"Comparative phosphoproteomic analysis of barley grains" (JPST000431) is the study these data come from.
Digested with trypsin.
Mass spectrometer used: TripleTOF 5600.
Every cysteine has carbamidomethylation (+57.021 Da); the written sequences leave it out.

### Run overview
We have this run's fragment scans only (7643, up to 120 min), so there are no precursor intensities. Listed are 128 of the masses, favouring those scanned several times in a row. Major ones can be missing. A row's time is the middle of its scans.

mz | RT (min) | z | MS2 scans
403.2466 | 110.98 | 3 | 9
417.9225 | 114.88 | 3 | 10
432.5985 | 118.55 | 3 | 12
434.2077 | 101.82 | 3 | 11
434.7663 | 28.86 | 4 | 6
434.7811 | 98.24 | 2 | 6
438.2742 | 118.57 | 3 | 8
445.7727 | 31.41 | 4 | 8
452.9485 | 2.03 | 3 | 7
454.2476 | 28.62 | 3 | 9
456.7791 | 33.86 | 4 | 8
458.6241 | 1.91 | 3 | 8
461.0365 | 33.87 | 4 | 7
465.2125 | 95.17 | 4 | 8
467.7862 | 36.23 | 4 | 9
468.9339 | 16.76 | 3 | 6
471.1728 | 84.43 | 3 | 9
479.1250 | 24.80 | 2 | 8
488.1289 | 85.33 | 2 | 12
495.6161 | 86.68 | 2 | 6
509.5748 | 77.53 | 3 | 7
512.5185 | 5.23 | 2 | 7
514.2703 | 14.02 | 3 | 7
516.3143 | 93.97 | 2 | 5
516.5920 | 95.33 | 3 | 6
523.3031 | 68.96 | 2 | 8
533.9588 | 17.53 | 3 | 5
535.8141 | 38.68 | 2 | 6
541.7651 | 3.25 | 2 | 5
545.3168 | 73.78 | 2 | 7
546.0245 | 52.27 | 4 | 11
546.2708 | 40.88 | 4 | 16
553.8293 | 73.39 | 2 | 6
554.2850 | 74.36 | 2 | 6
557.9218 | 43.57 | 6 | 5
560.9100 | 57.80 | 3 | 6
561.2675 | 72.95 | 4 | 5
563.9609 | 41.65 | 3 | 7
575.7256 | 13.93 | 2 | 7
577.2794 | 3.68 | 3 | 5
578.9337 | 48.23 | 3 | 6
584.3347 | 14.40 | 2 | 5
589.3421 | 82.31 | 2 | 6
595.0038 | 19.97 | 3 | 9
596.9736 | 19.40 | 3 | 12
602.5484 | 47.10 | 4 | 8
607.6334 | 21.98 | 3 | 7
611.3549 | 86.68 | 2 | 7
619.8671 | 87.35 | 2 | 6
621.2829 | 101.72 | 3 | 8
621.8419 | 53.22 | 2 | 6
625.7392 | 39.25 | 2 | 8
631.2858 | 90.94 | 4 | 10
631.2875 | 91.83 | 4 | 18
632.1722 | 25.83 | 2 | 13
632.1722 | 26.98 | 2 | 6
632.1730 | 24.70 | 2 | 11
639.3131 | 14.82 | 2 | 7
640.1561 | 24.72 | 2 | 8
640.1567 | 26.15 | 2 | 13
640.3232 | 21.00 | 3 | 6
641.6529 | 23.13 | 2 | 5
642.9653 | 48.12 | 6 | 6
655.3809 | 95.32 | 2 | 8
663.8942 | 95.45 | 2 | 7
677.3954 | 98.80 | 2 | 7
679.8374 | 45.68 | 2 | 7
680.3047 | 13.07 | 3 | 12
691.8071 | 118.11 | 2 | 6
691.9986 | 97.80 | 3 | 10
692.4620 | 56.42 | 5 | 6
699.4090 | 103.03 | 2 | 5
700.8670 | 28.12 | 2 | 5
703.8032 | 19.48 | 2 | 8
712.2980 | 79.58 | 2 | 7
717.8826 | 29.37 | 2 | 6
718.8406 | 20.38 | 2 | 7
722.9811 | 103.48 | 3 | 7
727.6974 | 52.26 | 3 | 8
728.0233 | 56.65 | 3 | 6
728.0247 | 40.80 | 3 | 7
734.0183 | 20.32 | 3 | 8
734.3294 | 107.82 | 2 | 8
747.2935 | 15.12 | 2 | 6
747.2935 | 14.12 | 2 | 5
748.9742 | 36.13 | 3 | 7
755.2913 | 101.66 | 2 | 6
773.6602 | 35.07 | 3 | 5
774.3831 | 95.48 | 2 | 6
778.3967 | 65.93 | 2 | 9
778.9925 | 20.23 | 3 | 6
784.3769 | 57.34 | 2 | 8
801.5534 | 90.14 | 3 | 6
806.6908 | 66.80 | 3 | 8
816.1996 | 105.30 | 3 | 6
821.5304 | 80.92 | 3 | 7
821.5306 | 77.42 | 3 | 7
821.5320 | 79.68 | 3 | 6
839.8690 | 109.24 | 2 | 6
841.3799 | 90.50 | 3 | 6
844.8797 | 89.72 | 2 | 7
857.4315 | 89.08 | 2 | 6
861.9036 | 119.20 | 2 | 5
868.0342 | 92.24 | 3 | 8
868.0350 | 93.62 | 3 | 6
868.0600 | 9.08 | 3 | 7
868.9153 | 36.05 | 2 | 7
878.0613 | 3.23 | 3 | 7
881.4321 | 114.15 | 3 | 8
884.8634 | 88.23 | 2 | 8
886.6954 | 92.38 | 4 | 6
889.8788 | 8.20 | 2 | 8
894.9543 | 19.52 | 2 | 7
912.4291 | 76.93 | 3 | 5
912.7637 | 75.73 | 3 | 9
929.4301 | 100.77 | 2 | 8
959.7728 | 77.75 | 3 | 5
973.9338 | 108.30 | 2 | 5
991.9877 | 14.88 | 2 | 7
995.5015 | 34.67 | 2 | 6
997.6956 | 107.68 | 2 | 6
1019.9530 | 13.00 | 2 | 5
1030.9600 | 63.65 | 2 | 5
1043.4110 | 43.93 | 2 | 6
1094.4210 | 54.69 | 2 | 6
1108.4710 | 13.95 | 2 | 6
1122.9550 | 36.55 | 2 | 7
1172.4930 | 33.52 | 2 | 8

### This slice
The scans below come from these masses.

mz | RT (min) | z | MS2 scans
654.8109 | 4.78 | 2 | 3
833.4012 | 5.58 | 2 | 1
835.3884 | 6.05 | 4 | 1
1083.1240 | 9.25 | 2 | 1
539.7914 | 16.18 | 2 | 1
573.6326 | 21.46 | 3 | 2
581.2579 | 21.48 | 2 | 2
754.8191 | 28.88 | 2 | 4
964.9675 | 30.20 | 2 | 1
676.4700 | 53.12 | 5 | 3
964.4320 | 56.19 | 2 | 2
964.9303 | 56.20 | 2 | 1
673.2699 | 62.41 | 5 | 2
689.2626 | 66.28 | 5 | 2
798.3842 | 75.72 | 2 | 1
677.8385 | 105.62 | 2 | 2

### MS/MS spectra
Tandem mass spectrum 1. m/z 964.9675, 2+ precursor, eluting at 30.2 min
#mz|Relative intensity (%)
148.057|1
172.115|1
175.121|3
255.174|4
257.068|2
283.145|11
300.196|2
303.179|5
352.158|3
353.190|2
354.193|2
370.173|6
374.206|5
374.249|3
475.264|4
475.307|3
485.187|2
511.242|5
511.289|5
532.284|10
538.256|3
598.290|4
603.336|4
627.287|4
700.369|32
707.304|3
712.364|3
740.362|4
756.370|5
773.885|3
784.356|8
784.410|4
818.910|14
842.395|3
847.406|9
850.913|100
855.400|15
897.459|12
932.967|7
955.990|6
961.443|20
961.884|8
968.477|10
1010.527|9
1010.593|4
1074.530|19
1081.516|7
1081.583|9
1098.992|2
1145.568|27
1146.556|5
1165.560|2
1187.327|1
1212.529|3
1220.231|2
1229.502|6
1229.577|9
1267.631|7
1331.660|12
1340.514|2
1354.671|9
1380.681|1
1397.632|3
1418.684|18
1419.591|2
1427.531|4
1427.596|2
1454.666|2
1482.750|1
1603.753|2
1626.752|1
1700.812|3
Peptide call: LDPGQSWALNM[Oxidation]PAGTAGAR - very high
Annotated peaks:
y1+: 175.121
y3+: 303.179
y5+: 475.264
y6+: 532.284
y8+: 700.369
y9+: 847.406
y10+: 961.443
y11+: 1074.530
y12+: 1145.568
y13+: 1331.660
y14+: 1418.684
y15++: 773.885
y16+: 1603.753
y17+: 1700.812
y17++: 850.913
b5+: 511.242
b6+: 598.290
b7+: 784.356
b8+: 855.400
b9+: 968.477
b11+: 1229.577
b13+: 1397.632
b14+: 1454.666
b16+: 1626.752
y15-CH4SO+: 1482.750
y17-CH4SO++: 818.910
y17-NH3++: 842.395
b11-CH4SO+: 1165.560
b11-NH3+: 1212.529
a7+: 756.370
prec-CH4SO++: 932.967
int(PGQS): 370.173
int(PGQSWA): 627.287

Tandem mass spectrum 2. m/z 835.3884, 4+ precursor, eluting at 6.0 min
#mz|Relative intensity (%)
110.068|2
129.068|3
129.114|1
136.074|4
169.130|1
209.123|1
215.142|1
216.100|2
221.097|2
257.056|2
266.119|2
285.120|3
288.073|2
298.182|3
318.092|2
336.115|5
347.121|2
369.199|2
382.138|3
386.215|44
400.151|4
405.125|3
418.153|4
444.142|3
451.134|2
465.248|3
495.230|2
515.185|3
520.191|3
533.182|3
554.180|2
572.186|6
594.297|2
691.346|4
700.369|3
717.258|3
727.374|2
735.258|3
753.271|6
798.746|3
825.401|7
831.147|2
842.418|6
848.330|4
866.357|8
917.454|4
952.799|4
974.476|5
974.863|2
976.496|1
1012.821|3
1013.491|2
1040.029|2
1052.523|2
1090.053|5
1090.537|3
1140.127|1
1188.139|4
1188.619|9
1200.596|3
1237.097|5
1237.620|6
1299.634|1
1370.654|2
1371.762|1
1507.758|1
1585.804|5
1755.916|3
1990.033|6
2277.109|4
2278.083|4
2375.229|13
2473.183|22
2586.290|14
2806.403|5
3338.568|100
Peptide call: AGSSDDGYLPVTGAGHAVGEGGGHQLPARGT[Phospho]PGGR - high
Annotated peaks:
y4+: 386.215
y24+: 2277.109
y26+: 2473.183
y26++: 1237.097
y27+: 2586.290
y29+: 2806.403
y30+++: 974.476
y31+++: 1012.821
b2+: 129.068
b3+: 216.100
b5+: 418.153
b6+: 533.182
b8+: 753.271
b9+: 866.357
y15-H3PO4++: 700.369
y17-H3PO4+: 1585.804
y19-H3PO4+: 1755.916
y24-H3PO4++: 1090.053
y26-H3PO4+: 2375.229
y26-H3PO4++: 1188.139
b4-H2O+: 285.120
b5-H2O+: 400.151
b6-H2O+: 515.185
b7-H2O+: 572.186
b8-H2O+: 735.258
b9-H2O+: 848.330
prec-NH3++++: 831.147
prec+: 3338.568
int(GSSD): 347.121
int(SSDD): 405.125
Imm-R: 129.114
Imm-Y: 136.074

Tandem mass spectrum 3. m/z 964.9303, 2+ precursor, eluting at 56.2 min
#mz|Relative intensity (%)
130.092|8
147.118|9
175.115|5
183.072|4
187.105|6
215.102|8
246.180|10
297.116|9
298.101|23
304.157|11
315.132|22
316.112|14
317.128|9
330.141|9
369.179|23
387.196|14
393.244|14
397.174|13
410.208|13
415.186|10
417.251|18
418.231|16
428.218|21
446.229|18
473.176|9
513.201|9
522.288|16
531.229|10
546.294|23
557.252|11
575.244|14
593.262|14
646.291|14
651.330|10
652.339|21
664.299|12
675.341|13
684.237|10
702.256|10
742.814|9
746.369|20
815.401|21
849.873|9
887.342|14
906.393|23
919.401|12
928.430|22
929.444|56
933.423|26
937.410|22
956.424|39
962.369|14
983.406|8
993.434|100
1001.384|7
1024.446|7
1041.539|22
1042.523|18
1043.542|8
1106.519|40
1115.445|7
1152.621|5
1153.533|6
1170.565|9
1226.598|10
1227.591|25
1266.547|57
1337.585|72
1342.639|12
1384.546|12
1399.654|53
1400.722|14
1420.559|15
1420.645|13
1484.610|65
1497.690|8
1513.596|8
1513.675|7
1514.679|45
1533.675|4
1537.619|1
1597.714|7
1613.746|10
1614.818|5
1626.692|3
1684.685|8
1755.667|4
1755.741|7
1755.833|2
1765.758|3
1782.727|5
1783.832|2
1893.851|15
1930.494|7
Peptide call: EADVDGDGQ[Deamidated]INYEEFVK - low / EADVDGDGQIN[Deamidated]YEEFVK - very low
The peaks do not settle the modification site.
Annotated peaks (best match):
y2+: 246.180
y3+: 393.244
y4+: 522.288
y5+: 651.330
y7+: 928.430
y8+: 1041.539
y9+: 1170.565
y10+: 1227.591
y11+: 1342.639
y12+: 1399.654
y13+: 1514.679
y14+: 1613.746
b3+: 316.112
b4+: 415.186
b7+: 702.256
b11+: 1115.445
b16+: 1782.727
y9-NH3+: 1153.533
b3-H2O+: 298.101
b4-H2O+: 397.174
b7-H2O+: 684.237
b10-H2O+: 983.406
prec-NH3++: 956.424

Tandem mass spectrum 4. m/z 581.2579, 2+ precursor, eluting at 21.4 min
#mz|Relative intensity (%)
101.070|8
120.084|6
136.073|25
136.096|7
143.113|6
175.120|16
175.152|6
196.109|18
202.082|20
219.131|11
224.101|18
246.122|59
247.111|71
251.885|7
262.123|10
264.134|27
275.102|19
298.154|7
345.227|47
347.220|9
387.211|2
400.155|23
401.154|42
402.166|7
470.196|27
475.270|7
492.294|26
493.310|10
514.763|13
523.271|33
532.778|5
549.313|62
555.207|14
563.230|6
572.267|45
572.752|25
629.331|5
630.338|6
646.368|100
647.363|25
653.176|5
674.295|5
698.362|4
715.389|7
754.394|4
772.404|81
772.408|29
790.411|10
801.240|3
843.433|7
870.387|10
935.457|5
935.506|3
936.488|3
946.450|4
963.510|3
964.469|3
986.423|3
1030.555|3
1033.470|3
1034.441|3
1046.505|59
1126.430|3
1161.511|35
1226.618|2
Peptide call: QYGS[Phospho]PGFGLR - very high
Annotated peaks:
y1+: 175.120
y3+: 345.227
y4+: 492.294
y5+: 549.313
y6+: 646.368
y8+: 870.387
y9+: 1033.470
y4-NH3+: 475.270
y6-NH3+: 629.331
y7-H3PO4+: 715.389
y8-H3PO4+: 772.408
y9-H3PO4+: 935.457
b2-NH3+: 275.102
a1+: 101.070
a2+: 264.134
prec-NH3++: 572.752
prec+: 1161.511
Imm-Y: 136.073

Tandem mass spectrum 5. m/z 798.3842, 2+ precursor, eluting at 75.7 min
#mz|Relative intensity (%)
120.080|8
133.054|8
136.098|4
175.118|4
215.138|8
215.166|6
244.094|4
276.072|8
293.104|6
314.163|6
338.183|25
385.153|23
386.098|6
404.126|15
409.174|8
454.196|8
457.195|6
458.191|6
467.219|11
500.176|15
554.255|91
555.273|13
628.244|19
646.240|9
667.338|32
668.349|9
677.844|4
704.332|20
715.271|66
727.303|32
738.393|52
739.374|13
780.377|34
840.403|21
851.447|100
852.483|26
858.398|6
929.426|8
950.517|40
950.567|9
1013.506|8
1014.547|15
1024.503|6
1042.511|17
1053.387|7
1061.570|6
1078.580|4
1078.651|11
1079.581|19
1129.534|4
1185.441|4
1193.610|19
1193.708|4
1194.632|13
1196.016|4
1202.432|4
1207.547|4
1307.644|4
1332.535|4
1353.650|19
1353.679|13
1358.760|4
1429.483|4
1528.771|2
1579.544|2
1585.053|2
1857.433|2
Peptide call: ELCDQVLALSEYR - high
Annotated peaks:
y1+: 175.118
y2+: 338.183
y3+: 467.219
y4+: 554.255
y5+: 667.338
y7+: 851.447
y8+: 950.517
y9+: 1078.580
y10+: 1193.610
y11+: 1353.650
b5+: 646.240
b7+: 858.398
b8+: 929.426
b9+: 1042.511
b10+: 1129.534
y9-NH3+: 1061.570
b3-H2O+: 385.153
b4-H2O+: 500.176
b5-H2O+: 628.244
b6-H2O+: 727.303
b7-H2O+: 840.403
b9-H2O+: 1024.503
a2+: 215.138

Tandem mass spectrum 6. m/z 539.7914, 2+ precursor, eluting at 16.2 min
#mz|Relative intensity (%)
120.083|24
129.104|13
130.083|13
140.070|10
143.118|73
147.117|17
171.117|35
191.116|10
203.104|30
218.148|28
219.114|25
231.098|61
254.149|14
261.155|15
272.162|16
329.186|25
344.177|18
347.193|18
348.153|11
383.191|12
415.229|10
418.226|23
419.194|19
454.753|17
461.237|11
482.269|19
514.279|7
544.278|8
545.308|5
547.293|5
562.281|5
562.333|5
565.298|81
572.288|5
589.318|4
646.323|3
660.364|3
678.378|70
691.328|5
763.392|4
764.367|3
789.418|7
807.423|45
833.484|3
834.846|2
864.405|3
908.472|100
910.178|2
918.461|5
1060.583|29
Peptide call: AVTEIFAEAK - very high
Annotated peaks:
y2+: 218.148
y3+: 347.193
y4+: 418.226
y5+: 565.298
y6+: 678.378
y7+: 807.423
y8+: 908.472
b3+: 272.162
b5+: 514.279
y3-H2O+: 329.186
y5-H2O+: 547.293
y6-H2O+: 660.364
y7-H2O+: 789.418
b3-H2O+: 254.149
b4-H2O+: 383.191
a2+: 143.118
int(FA-CO): 191.116
int(TE-CO): 203.104
int(FA): 219.114
int(TE): 231.098
int(FAE): 348.153
int(FAEA): 419.194
int(EIFA): 461.237
Imm-F: 120.083

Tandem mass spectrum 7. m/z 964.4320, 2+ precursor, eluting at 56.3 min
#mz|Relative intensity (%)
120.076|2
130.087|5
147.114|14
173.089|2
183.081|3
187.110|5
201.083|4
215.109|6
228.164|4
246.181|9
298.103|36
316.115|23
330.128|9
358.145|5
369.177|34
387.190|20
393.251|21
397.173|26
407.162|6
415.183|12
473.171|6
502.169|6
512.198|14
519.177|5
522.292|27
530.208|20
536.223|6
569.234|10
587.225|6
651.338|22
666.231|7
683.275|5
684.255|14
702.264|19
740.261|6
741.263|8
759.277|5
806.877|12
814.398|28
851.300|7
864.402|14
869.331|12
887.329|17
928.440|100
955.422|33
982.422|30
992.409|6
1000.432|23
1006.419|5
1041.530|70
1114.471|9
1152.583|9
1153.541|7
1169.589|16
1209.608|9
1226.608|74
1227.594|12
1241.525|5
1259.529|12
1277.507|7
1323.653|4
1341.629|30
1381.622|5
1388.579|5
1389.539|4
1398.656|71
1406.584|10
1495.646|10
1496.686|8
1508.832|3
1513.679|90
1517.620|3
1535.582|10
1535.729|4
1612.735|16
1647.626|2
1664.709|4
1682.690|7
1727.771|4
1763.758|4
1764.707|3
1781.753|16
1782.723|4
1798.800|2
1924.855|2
Peptide call: EADVDGDGQINYEEFVK - very high
Annotated peaks:
y1+: 147.114
y2+: 246.181
y3+: 393.251
y4+: 522.292
y5+: 651.338
y6+: 814.398
y7+: 928.440
y8+: 1041.530
y9+: 1169.589
y10+: 1226.608
y11+: 1341.629
y12+: 1398.656
y13+: 1513.679
y14+: 1612.735
y14++: 806.877
y15+: 1727.771
y15++: 864.402
y16+: 1798.800
b2+: 201.083
b3+: 316.115
b4+: 415.183
b5+: 530.208
b6+: 587.225
b7+: 702.264
b8+: 759.277
b9+: 887.329
b10+: 1000.432
b11+: 1114.471
b12+: 1277.507
b13+: 1406.584
b15+: 1682.690
b16+: 1781.753
y1-NH3+: 130.087
y12-NH3+: 1381.622
y13-H2O+: 1495.646
b3-H2O+: 298.103
b4-H2O+: 397.173
b5-H2O+: 512.198
b7-H2O+: 684.255
b8-H2O+: 741.263
b9-H2O+: 869.331
b10-H2O+: 982.422
b12-H2O+: 1259.529
b13-H2O+: 1388.579
b13-NH3+: 1389.539
b14-H2O+: 1517.620
b16-H2O+: 1763.758
b16-NH3+: 1764.707
a2+: 173.089
a4+: 387.190
prec-H2O++: 955.422
int(DVD): 330.128

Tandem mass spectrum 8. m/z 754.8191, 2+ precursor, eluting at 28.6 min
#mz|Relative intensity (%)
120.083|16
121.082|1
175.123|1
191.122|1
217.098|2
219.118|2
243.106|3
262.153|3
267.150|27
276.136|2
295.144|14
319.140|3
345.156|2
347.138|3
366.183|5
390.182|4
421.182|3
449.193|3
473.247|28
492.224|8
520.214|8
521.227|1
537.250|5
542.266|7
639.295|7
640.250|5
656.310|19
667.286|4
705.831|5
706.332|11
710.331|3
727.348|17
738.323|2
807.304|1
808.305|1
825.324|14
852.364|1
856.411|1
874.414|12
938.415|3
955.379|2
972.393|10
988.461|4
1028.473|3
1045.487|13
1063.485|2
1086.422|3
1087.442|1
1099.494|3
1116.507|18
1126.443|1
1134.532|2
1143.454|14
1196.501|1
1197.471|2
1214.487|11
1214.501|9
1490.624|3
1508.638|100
Peptide call: FFAGNFANS[Phospho]PNSR - very high
Annotated peaks:
y2+: 262.153
y4+: 473.247
y5+: 640.250
y7+: 825.324
y8+: 972.393
y9+: 1086.422
y10+: 1143.454
y11+: 1214.501
b2+: 295.144
b3+: 366.183
b5+: 537.250
y5-H3PO4+: 542.266
y6-H3PO4+: 656.310
y7-H3PO4+: 727.348
y7-H2O+: 807.304
y7-NH3+: 808.305
y8-H3PO4+: 874.414
y8-NH3+: 955.379
y9-H3PO4+: 988.461
y10-H3PO4+: 1045.487
y10-NH3+: 1126.443
y11-H3PO4+: 1116.507
y11-H2O+: 1196.501
y11-NH3+: 1197.471
b5-NH3+: 520.214
b6-NH3+: 667.286
b7-NH3+: 738.323
b8-NH3+: 852.364
b9-H3PO4+: 938.415
a2+: 267.150
prec-H3PO4++: 705.831
prec+: 1508.638
int(FAG): 276.136
int(GNF): 319.140
Imm-F: 120.083

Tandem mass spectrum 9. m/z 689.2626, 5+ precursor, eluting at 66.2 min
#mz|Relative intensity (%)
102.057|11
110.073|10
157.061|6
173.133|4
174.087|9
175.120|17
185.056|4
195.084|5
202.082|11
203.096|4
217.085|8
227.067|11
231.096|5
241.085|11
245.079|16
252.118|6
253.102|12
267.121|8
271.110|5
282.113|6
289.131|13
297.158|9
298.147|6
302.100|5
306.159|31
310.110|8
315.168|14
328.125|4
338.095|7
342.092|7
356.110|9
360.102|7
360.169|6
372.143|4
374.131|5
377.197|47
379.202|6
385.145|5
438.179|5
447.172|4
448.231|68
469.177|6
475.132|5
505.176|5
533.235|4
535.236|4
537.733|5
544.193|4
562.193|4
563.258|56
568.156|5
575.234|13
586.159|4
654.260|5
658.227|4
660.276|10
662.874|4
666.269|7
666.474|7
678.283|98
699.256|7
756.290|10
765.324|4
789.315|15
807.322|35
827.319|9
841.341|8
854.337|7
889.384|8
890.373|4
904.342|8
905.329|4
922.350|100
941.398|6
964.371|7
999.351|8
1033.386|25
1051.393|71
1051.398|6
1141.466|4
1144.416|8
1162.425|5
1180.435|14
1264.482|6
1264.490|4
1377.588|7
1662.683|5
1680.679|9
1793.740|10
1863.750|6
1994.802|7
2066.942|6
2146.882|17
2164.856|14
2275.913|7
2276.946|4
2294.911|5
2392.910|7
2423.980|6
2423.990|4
Peptide call: NSIAGHGHDHDHGQDTGGSNS[Phospho]TEEDEDDAAMR - low / NSIAGHGHDHDHGQDTGGS[Phospho]NSTEEDEDDAAMR - very low / NSIAGHGHDHDHGQDT[Phospho]GGSNSTEEDEDDAAMR - very low / NSIAGHGHDHDHGQDTGGSNST[Phospho]EEDEDDAAMR - very low
The peaks do not settle the modification site.
Annotated peaks (best match):
y1+: 175.120
y2+: 306.159
y3+: 377.197
y4+: 448.231
y5+: 563.258
y6+: 678.283
y7+: 807.322
y8+: 922.350
y9+: 1051.398
y10+: 1180.435
b2+: 202.082
b3+: 315.168
b9+: 889.384
b11+: 1141.466
b18+: 1793.740
b20+: 1994.802
y2-NH3+: 289.131
y3-NH3+: 360.169
y6-H2O+: 660.276
y7-H2O+: 789.315
y8-H2O+: 904.342
y8-NH3+: 905.329
y9-H2O+: 1033.386
y10-H2O+: 1162.425
y11-NH3+: 1264.482
b2-NH3+: 185.056
b3-H2O+: 297.158
b16-NH3+: 1662.683
b19-NH3+: 1863.750
b22-H3PO4+: 2164.856
a2+: 174.087
int(TE): 231.096
int(DED-H2O): 342.092
int(DED): 360.102
int(HGHD): 447.172
int(DEDD): 475.132
int(HDHD): 505.176
Imm-H: 110.073

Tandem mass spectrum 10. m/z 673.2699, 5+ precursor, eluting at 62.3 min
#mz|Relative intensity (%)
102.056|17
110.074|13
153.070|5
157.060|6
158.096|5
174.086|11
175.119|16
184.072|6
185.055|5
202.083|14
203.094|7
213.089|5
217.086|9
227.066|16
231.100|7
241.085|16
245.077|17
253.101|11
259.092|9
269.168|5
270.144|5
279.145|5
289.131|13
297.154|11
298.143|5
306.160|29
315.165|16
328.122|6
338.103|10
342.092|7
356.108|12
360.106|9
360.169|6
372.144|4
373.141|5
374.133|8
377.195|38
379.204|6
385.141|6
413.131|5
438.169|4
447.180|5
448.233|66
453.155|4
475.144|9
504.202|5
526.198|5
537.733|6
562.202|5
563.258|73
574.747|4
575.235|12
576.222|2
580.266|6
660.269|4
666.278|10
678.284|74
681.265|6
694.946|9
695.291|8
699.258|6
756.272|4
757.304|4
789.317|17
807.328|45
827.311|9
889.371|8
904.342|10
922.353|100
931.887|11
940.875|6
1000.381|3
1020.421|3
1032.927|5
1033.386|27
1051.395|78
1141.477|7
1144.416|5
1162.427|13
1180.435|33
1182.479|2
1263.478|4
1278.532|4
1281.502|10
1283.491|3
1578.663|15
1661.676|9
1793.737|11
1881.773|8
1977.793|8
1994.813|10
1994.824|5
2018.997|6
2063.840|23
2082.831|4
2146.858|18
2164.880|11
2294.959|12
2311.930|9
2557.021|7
Peptide call: NSIAGHGHDHDHGQDTGGSNSTEEDEDDAAMR - very high
Annotated peaks:
y1+: 175.119
y2+: 306.160
y3+: 377.195
y4+: 448.233
y5+: 563.258
y6+: 678.284
y7+: 807.328
y8+: 922.353
y9+: 1051.395
y9++: 526.198
y10+: 1180.435
y11+: 1281.502
b2+: 202.083
b3+: 315.165
b11+: 1141.477
b12+: 1278.532
b15+: 1578.663
b18+: 1793.737
b19++: 940.875
b20+: 1994.813
b23+: 2311.930
y2-NH3+: 289.131
y3-NH3+: 360.169
y6-H2O+: 660.269
y7-H2O+: 789.317
y8-H2O+: 904.342
y9-H2O+: 1033.386
y10-H2O+: 1162.427
y11-H2O+: 1263.478
b2-H2O+: 184.072
b2-NH3+: 185.055
b3-H2O+: 297.154
b3-NH3+: 298.143
b16-H2O+: 1661.676
b19-H2O++: 931.887
b20-NH3+: 1977.793
b21-H2O+: 2063.840
b21-NH3++: 1032.927
b22-H2O+: 2164.880
a2+: 174.086
int(ED-H2O): 227.066
int(ED): 245.077
int(EE): 259.092
int(DED-H2O): 342.092
int(DED): 360.106
int(DHGQ): 438.169
Imm-H: 110.074

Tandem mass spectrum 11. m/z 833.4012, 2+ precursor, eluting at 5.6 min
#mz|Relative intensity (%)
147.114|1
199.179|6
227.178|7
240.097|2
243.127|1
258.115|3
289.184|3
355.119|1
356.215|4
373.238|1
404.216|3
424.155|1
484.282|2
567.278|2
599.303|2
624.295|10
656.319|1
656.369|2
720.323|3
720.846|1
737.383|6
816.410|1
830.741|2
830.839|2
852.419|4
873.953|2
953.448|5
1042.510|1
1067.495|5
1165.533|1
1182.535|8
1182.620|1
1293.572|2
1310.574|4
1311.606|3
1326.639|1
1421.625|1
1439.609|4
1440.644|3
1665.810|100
Peptide call: LLEQDNTDLGYDAAK - very high
Annotated peaks:
y1+: 147.114
y3+: 289.184
y4+: 404.216
y5+: 567.278
y6+: 624.295
y7+: 737.383
y8+: 852.419
y9+: 953.448
y10+: 1067.495
y11+: 1182.535
y12+: 1310.574
y13+: 1439.609
y13++: 720.323
b2+: 227.178
b3+: 356.215
b4+: 484.282
b5+: 599.303
b9+: 1042.510
y12-NH3+: 1293.572
y13-H2O+: 1421.625
a2+: 199.179

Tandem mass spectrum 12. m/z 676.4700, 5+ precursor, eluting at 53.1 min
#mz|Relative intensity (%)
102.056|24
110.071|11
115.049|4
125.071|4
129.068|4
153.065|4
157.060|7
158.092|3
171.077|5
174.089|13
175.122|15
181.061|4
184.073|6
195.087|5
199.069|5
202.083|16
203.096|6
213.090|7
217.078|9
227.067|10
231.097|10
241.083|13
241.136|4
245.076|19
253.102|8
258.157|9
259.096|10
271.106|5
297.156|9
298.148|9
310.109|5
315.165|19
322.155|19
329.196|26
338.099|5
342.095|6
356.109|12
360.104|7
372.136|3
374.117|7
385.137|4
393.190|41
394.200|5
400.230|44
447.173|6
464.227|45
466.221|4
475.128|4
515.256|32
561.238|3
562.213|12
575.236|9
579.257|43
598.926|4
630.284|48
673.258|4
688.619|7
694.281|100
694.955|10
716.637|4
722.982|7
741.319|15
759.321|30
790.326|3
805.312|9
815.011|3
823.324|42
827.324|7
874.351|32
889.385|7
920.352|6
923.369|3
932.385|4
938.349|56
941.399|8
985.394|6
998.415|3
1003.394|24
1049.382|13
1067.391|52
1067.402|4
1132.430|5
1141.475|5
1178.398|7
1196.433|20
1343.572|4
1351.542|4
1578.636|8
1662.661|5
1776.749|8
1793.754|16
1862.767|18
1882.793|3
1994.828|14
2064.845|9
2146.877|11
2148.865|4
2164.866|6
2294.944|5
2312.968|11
Against scan 10, this peptide measures about 16.00 Da heavier. The peaks in common include scan 10's b2+, b3+, b11+ and b15+. Shifted by that mass: scan 10's y2+ to 322.155, y3+ to 393.190, y4+ to 464.227, y5+ to 579.257, y6+ to 694.281.
Peptide call: NSIAGHGHDHDHGQDTGGSNSTEEDEDDAAM[Oxidation]R - very high
Annotated peaks:
y2+: 322.155
y3+: 393.190
y4+: 464.227
y5+: 579.257
y6+: 694.281
y7+: 823.324
y8+: 938.349
y9+: 1067.391
y10+: 1196.433
b2+: 202.083
b3+: 315.165
b9+: 889.385
b11+: 1141.475
b15+: 1578.636
y1-NH3+: 158.092
y2-CH4SO+: 258.157
y2-NH3++: 153.065
y4-CH4SO+: 400.230
y5-CH4SO+: 515.256
y5-H2O+: 561.238
y6-CH4SO+: 630.284
y7-CH4SO+: 759.321
y7-H2O+: 805.312
y8-CH4SO+: 874.351
y9-CH4SO+: 1003.394
y9-H2O+: 1049.382
y10-CH4SO+: 1132.430
b2-H2O+: 184.073
b3-H2O+: 297.156
b16-NH3+: 1662.661
b19-H2O+: 1862.767
b22-H2O+: 2164.866
a2+: 174.089
int(GG): 115.049
int(GH): 195.087
int(ED-H2O): 227.067
int(TE): 231.097
int(ED): 245.076
int(DED-H2O): 342.095
int(EED-H2O): 356.109
int(DED): 360.104
int(EED): 374.117
int(HGHD): 447.173
int(DEDD): 475.128
Imm-E: 102.056
Imm-H: 110.071

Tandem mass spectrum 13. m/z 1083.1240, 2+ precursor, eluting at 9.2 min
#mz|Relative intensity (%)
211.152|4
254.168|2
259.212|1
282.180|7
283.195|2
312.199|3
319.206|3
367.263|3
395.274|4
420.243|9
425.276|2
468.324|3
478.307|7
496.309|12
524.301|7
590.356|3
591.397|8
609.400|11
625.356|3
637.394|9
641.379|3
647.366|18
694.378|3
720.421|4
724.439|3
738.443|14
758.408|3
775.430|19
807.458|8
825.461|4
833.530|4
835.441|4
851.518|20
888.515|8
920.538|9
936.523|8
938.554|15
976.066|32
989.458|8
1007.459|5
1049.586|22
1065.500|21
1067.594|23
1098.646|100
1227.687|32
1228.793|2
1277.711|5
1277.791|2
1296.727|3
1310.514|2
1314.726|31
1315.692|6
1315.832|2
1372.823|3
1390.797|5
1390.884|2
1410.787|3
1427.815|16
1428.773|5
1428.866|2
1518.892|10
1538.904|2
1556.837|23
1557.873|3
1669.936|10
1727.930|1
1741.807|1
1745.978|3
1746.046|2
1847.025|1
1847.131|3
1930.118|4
Peptide call: LTPLAIELSEPIIQGGLTTAK - very high
Annotated peaks:
y4+: 420.243
y6+: 590.356
y7+: 647.366
y8+: 775.430
y9+: 888.515
y11+: 1098.646
y12+: 1227.687
y13+: 1314.726
y14+: 1427.815
y15+: 1556.837
y16+: 1669.936
y19++: 976.066
b4+: 425.276
b5+: 496.309
b6+: 609.400
b7+: 738.443
b8+: 851.518
b9+: 938.554
b10+: 1067.594
b12+: 1277.711
b13+: 1390.797
b14+: 1518.892
b17+: 1745.978
b18+: 1847.025
y8-NH3+: 758.408
y13-H2O+: 1296.727
y14-NH3+: 1410.787
b5-H2O+: 478.307
b6-H2O+: 591.397
b7-H2O+: 720.421
b9-H2O+: 920.538
b10-H2O+: 1049.586
b13-H2O+: 1372.823
b15-H2O+: 1557.873
b19-H2O+: 1930.118
int(PLA): 282.180
int(PLAIEL): 637.394

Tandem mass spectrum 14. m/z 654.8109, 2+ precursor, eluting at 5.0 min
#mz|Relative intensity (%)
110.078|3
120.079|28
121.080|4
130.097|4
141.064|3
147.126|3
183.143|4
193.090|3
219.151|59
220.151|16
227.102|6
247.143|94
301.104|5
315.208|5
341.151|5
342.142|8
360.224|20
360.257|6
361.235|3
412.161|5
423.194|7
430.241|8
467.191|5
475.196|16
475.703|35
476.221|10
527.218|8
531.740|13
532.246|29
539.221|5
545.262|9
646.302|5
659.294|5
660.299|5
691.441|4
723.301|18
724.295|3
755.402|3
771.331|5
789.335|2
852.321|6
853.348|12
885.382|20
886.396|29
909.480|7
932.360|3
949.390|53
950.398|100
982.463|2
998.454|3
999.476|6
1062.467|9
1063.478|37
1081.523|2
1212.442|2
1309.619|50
Peptide call: FVLPENADM[Oxidation]EK - high
Annotated peaks:
y3+: 423.194
y6+: 723.301
y8+: 949.390
y8++: 475.196
y9+: 1062.467
y9++: 531.740
b2+: 247.143
b3+: 360.224
y6-CH4SO+: 659.294
y8-NH3+: 932.360
a2+: 219.151
prec-NH3++: 646.302
Imm-F: 120.079

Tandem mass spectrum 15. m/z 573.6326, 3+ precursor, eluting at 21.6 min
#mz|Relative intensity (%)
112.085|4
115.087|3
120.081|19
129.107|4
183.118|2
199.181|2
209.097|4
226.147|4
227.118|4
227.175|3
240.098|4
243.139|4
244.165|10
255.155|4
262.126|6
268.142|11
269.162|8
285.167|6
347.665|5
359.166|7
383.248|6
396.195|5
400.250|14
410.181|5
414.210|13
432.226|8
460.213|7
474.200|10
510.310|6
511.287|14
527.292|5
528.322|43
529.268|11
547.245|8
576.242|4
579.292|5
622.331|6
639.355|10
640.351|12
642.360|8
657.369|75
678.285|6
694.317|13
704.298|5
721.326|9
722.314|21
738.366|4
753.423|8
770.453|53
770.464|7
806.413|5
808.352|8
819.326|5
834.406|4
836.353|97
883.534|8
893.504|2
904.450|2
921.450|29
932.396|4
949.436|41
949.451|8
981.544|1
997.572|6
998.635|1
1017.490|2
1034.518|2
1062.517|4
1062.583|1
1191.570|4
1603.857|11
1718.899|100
Peptide call: DSRDTFNLLEQRPK - very high
Annotated peaks:
y2+: 244.165
y4+: 528.322
y5+: 657.369
y6+: 770.453
y7+: 883.534
y8+: 997.572
y13+: 1603.857
b3+: 359.166
b4+: 474.200
b6+: 722.314
b7+: 836.353
b8+: 949.436
b9+: 1062.517
b10+: 1191.570
b12++: 738.366
y5-H2O+: 639.355
y5-NH3+: 640.351
y6-NH3+: 753.423
b6-H2O+: 704.298
b7-NH3+: 819.326
b8-NH3+: 932.396
a6+: 694.317
int(LL-CO): 199.181
int(LL): 227.175
int(QR): 285.167
int(EQR): 414.210
int(SRDT): 460.213
int(LEQR): 527.292
Imm-R-NH3: 112.085
Imm-F: 120.081

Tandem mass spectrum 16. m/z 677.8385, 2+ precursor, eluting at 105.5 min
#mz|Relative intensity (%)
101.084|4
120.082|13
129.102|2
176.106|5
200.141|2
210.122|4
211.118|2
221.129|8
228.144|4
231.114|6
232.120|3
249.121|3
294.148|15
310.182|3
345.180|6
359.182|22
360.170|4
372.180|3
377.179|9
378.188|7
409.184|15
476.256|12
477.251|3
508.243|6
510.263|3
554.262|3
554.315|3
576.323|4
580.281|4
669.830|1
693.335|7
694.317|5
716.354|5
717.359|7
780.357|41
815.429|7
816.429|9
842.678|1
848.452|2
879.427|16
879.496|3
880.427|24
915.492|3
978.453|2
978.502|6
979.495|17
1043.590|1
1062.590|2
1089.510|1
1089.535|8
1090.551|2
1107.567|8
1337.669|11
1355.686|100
Peptide call: KAFESNAVDVM[Oxidation]K - high
Annotated peaks:
y2+: 294.148
y4+: 508.243
y8+: 879.427
b2+: 200.141
b4+: 476.256
y1-H2O+: 129.102
y8-CH4SO+: 815.429
Imm-F: 120.082

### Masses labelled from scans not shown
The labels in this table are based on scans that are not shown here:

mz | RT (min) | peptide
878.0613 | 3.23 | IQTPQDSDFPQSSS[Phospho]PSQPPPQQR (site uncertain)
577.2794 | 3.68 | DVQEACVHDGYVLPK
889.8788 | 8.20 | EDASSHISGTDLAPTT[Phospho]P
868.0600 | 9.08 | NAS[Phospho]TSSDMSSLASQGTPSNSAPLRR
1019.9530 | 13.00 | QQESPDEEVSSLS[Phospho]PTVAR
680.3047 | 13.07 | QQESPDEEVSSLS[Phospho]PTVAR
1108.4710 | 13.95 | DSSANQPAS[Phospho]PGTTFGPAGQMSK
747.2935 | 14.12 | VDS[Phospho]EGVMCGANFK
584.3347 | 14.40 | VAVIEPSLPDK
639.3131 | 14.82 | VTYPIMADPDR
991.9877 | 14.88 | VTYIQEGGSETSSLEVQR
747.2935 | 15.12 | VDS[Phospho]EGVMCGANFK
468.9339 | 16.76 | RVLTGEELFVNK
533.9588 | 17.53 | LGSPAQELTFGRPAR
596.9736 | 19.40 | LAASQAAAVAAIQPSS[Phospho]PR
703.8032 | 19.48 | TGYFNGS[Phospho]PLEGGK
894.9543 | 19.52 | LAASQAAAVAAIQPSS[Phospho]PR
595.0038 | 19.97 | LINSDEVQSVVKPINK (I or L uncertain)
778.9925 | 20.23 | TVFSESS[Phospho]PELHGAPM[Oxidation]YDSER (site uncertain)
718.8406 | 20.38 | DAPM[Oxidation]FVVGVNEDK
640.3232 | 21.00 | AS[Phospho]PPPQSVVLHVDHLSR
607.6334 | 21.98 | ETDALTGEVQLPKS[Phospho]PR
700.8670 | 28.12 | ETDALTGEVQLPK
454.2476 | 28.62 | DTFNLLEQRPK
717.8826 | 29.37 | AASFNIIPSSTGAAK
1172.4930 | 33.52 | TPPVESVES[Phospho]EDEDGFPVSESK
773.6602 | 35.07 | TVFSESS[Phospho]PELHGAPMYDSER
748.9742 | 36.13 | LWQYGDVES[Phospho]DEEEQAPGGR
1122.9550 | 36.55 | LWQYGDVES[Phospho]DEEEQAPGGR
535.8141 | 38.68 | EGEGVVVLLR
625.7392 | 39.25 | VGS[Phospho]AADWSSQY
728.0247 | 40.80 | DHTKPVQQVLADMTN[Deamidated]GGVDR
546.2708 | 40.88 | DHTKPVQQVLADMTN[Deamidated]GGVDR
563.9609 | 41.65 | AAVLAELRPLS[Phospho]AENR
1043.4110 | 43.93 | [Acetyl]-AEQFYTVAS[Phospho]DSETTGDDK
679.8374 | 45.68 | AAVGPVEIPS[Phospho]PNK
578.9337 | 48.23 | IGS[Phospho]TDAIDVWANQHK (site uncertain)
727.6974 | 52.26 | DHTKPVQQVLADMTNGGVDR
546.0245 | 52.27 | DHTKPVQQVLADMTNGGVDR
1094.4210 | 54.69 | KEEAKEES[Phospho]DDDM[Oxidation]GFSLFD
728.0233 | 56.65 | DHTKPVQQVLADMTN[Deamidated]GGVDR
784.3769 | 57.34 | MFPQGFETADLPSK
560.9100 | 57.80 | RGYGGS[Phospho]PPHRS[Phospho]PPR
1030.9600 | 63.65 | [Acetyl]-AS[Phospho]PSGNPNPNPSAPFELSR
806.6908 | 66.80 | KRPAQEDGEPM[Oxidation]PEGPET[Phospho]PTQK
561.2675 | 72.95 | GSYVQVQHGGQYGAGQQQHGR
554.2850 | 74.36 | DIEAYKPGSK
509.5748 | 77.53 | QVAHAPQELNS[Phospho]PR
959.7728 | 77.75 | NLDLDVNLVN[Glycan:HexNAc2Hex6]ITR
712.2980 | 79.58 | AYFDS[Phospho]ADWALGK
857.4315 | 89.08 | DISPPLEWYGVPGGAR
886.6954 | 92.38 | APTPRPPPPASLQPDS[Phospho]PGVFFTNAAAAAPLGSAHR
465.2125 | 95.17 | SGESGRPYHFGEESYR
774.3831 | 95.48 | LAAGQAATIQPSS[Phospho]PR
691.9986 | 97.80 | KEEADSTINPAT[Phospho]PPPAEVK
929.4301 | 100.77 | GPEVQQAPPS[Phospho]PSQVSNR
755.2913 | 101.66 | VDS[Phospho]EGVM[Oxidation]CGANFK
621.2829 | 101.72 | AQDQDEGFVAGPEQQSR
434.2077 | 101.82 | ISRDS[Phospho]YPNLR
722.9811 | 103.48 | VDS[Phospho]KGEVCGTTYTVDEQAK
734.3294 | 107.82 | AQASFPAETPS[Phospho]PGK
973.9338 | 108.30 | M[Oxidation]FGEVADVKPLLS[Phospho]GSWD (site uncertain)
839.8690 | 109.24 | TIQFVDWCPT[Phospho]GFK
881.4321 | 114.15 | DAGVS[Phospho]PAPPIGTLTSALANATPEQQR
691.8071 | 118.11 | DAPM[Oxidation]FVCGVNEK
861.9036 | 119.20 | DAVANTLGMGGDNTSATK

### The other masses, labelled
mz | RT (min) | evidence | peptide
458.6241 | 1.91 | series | probably a PEG-type polymer or detergent, in a series with steps of C2H4O
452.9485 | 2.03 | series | probably a PEG-type polymer or detergent, in a series with steps of C2H4O
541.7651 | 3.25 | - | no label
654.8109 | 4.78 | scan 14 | FVLPENADM[Oxidation]EK
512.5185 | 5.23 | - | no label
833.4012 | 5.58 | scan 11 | LLEQDNTDLGYDAAK
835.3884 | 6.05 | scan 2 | AGSSDDGYLPVTGAGHAVGEGGGHQLPARGT[Phospho]PGGR
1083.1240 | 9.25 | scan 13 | LTPLAIELSEPIIQGGLTTAK
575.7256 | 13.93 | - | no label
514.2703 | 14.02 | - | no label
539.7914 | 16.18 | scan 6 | AVTEIFAEAK
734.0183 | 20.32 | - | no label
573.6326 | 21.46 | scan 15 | DSRDTFNLLEQRPK
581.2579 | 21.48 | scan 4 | QYGS[Phospho]PGFGLR
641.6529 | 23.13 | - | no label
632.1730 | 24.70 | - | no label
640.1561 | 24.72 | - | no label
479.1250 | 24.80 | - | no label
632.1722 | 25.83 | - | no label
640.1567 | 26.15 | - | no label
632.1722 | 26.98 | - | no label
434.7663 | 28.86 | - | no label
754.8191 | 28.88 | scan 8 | FFAGNFANS[Phospho]PNSR
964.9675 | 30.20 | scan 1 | LDPGQSWALNM[Oxidation]PAGTAGAR
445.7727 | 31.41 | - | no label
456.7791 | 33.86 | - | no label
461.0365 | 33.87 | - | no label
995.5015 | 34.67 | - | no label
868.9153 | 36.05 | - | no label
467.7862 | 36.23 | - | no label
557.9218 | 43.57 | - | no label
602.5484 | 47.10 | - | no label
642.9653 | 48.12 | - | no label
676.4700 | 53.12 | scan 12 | NSIAGHGHDHDHGQDTGGSNSTEEDEDDAAM[Oxidation]R
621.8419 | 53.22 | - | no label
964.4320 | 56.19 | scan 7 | EADVDGDGQINYEEFVK
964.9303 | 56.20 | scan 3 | EADVDGDGQ[Deamidated]INYEEFVK (uncertain)
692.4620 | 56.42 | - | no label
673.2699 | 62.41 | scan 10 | NSIAGHGHDHDHGQDTGGSNSTEEDEDDAAMR
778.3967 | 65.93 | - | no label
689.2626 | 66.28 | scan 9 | NSIAGHGHDHDHGQDTGGSNS[Phospho]TEEDEDDAAMR (site uncertain)
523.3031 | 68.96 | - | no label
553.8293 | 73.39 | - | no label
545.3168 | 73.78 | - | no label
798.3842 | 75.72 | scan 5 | ELCDQVLALSEYR
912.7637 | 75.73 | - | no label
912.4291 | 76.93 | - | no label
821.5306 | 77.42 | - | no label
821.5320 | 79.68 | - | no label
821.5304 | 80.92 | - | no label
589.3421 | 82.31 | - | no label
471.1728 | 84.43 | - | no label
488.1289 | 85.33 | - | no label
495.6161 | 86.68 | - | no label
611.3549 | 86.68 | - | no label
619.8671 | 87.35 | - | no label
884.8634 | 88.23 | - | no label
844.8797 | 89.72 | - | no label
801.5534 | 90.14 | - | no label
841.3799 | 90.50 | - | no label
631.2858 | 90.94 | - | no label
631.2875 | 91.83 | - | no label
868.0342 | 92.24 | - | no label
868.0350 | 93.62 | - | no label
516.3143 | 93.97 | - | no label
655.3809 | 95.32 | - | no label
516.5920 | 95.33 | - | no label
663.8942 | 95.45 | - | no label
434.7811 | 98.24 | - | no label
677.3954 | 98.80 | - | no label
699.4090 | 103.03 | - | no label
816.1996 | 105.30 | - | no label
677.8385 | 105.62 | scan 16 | KAFESNAVDVM[Oxidation]K
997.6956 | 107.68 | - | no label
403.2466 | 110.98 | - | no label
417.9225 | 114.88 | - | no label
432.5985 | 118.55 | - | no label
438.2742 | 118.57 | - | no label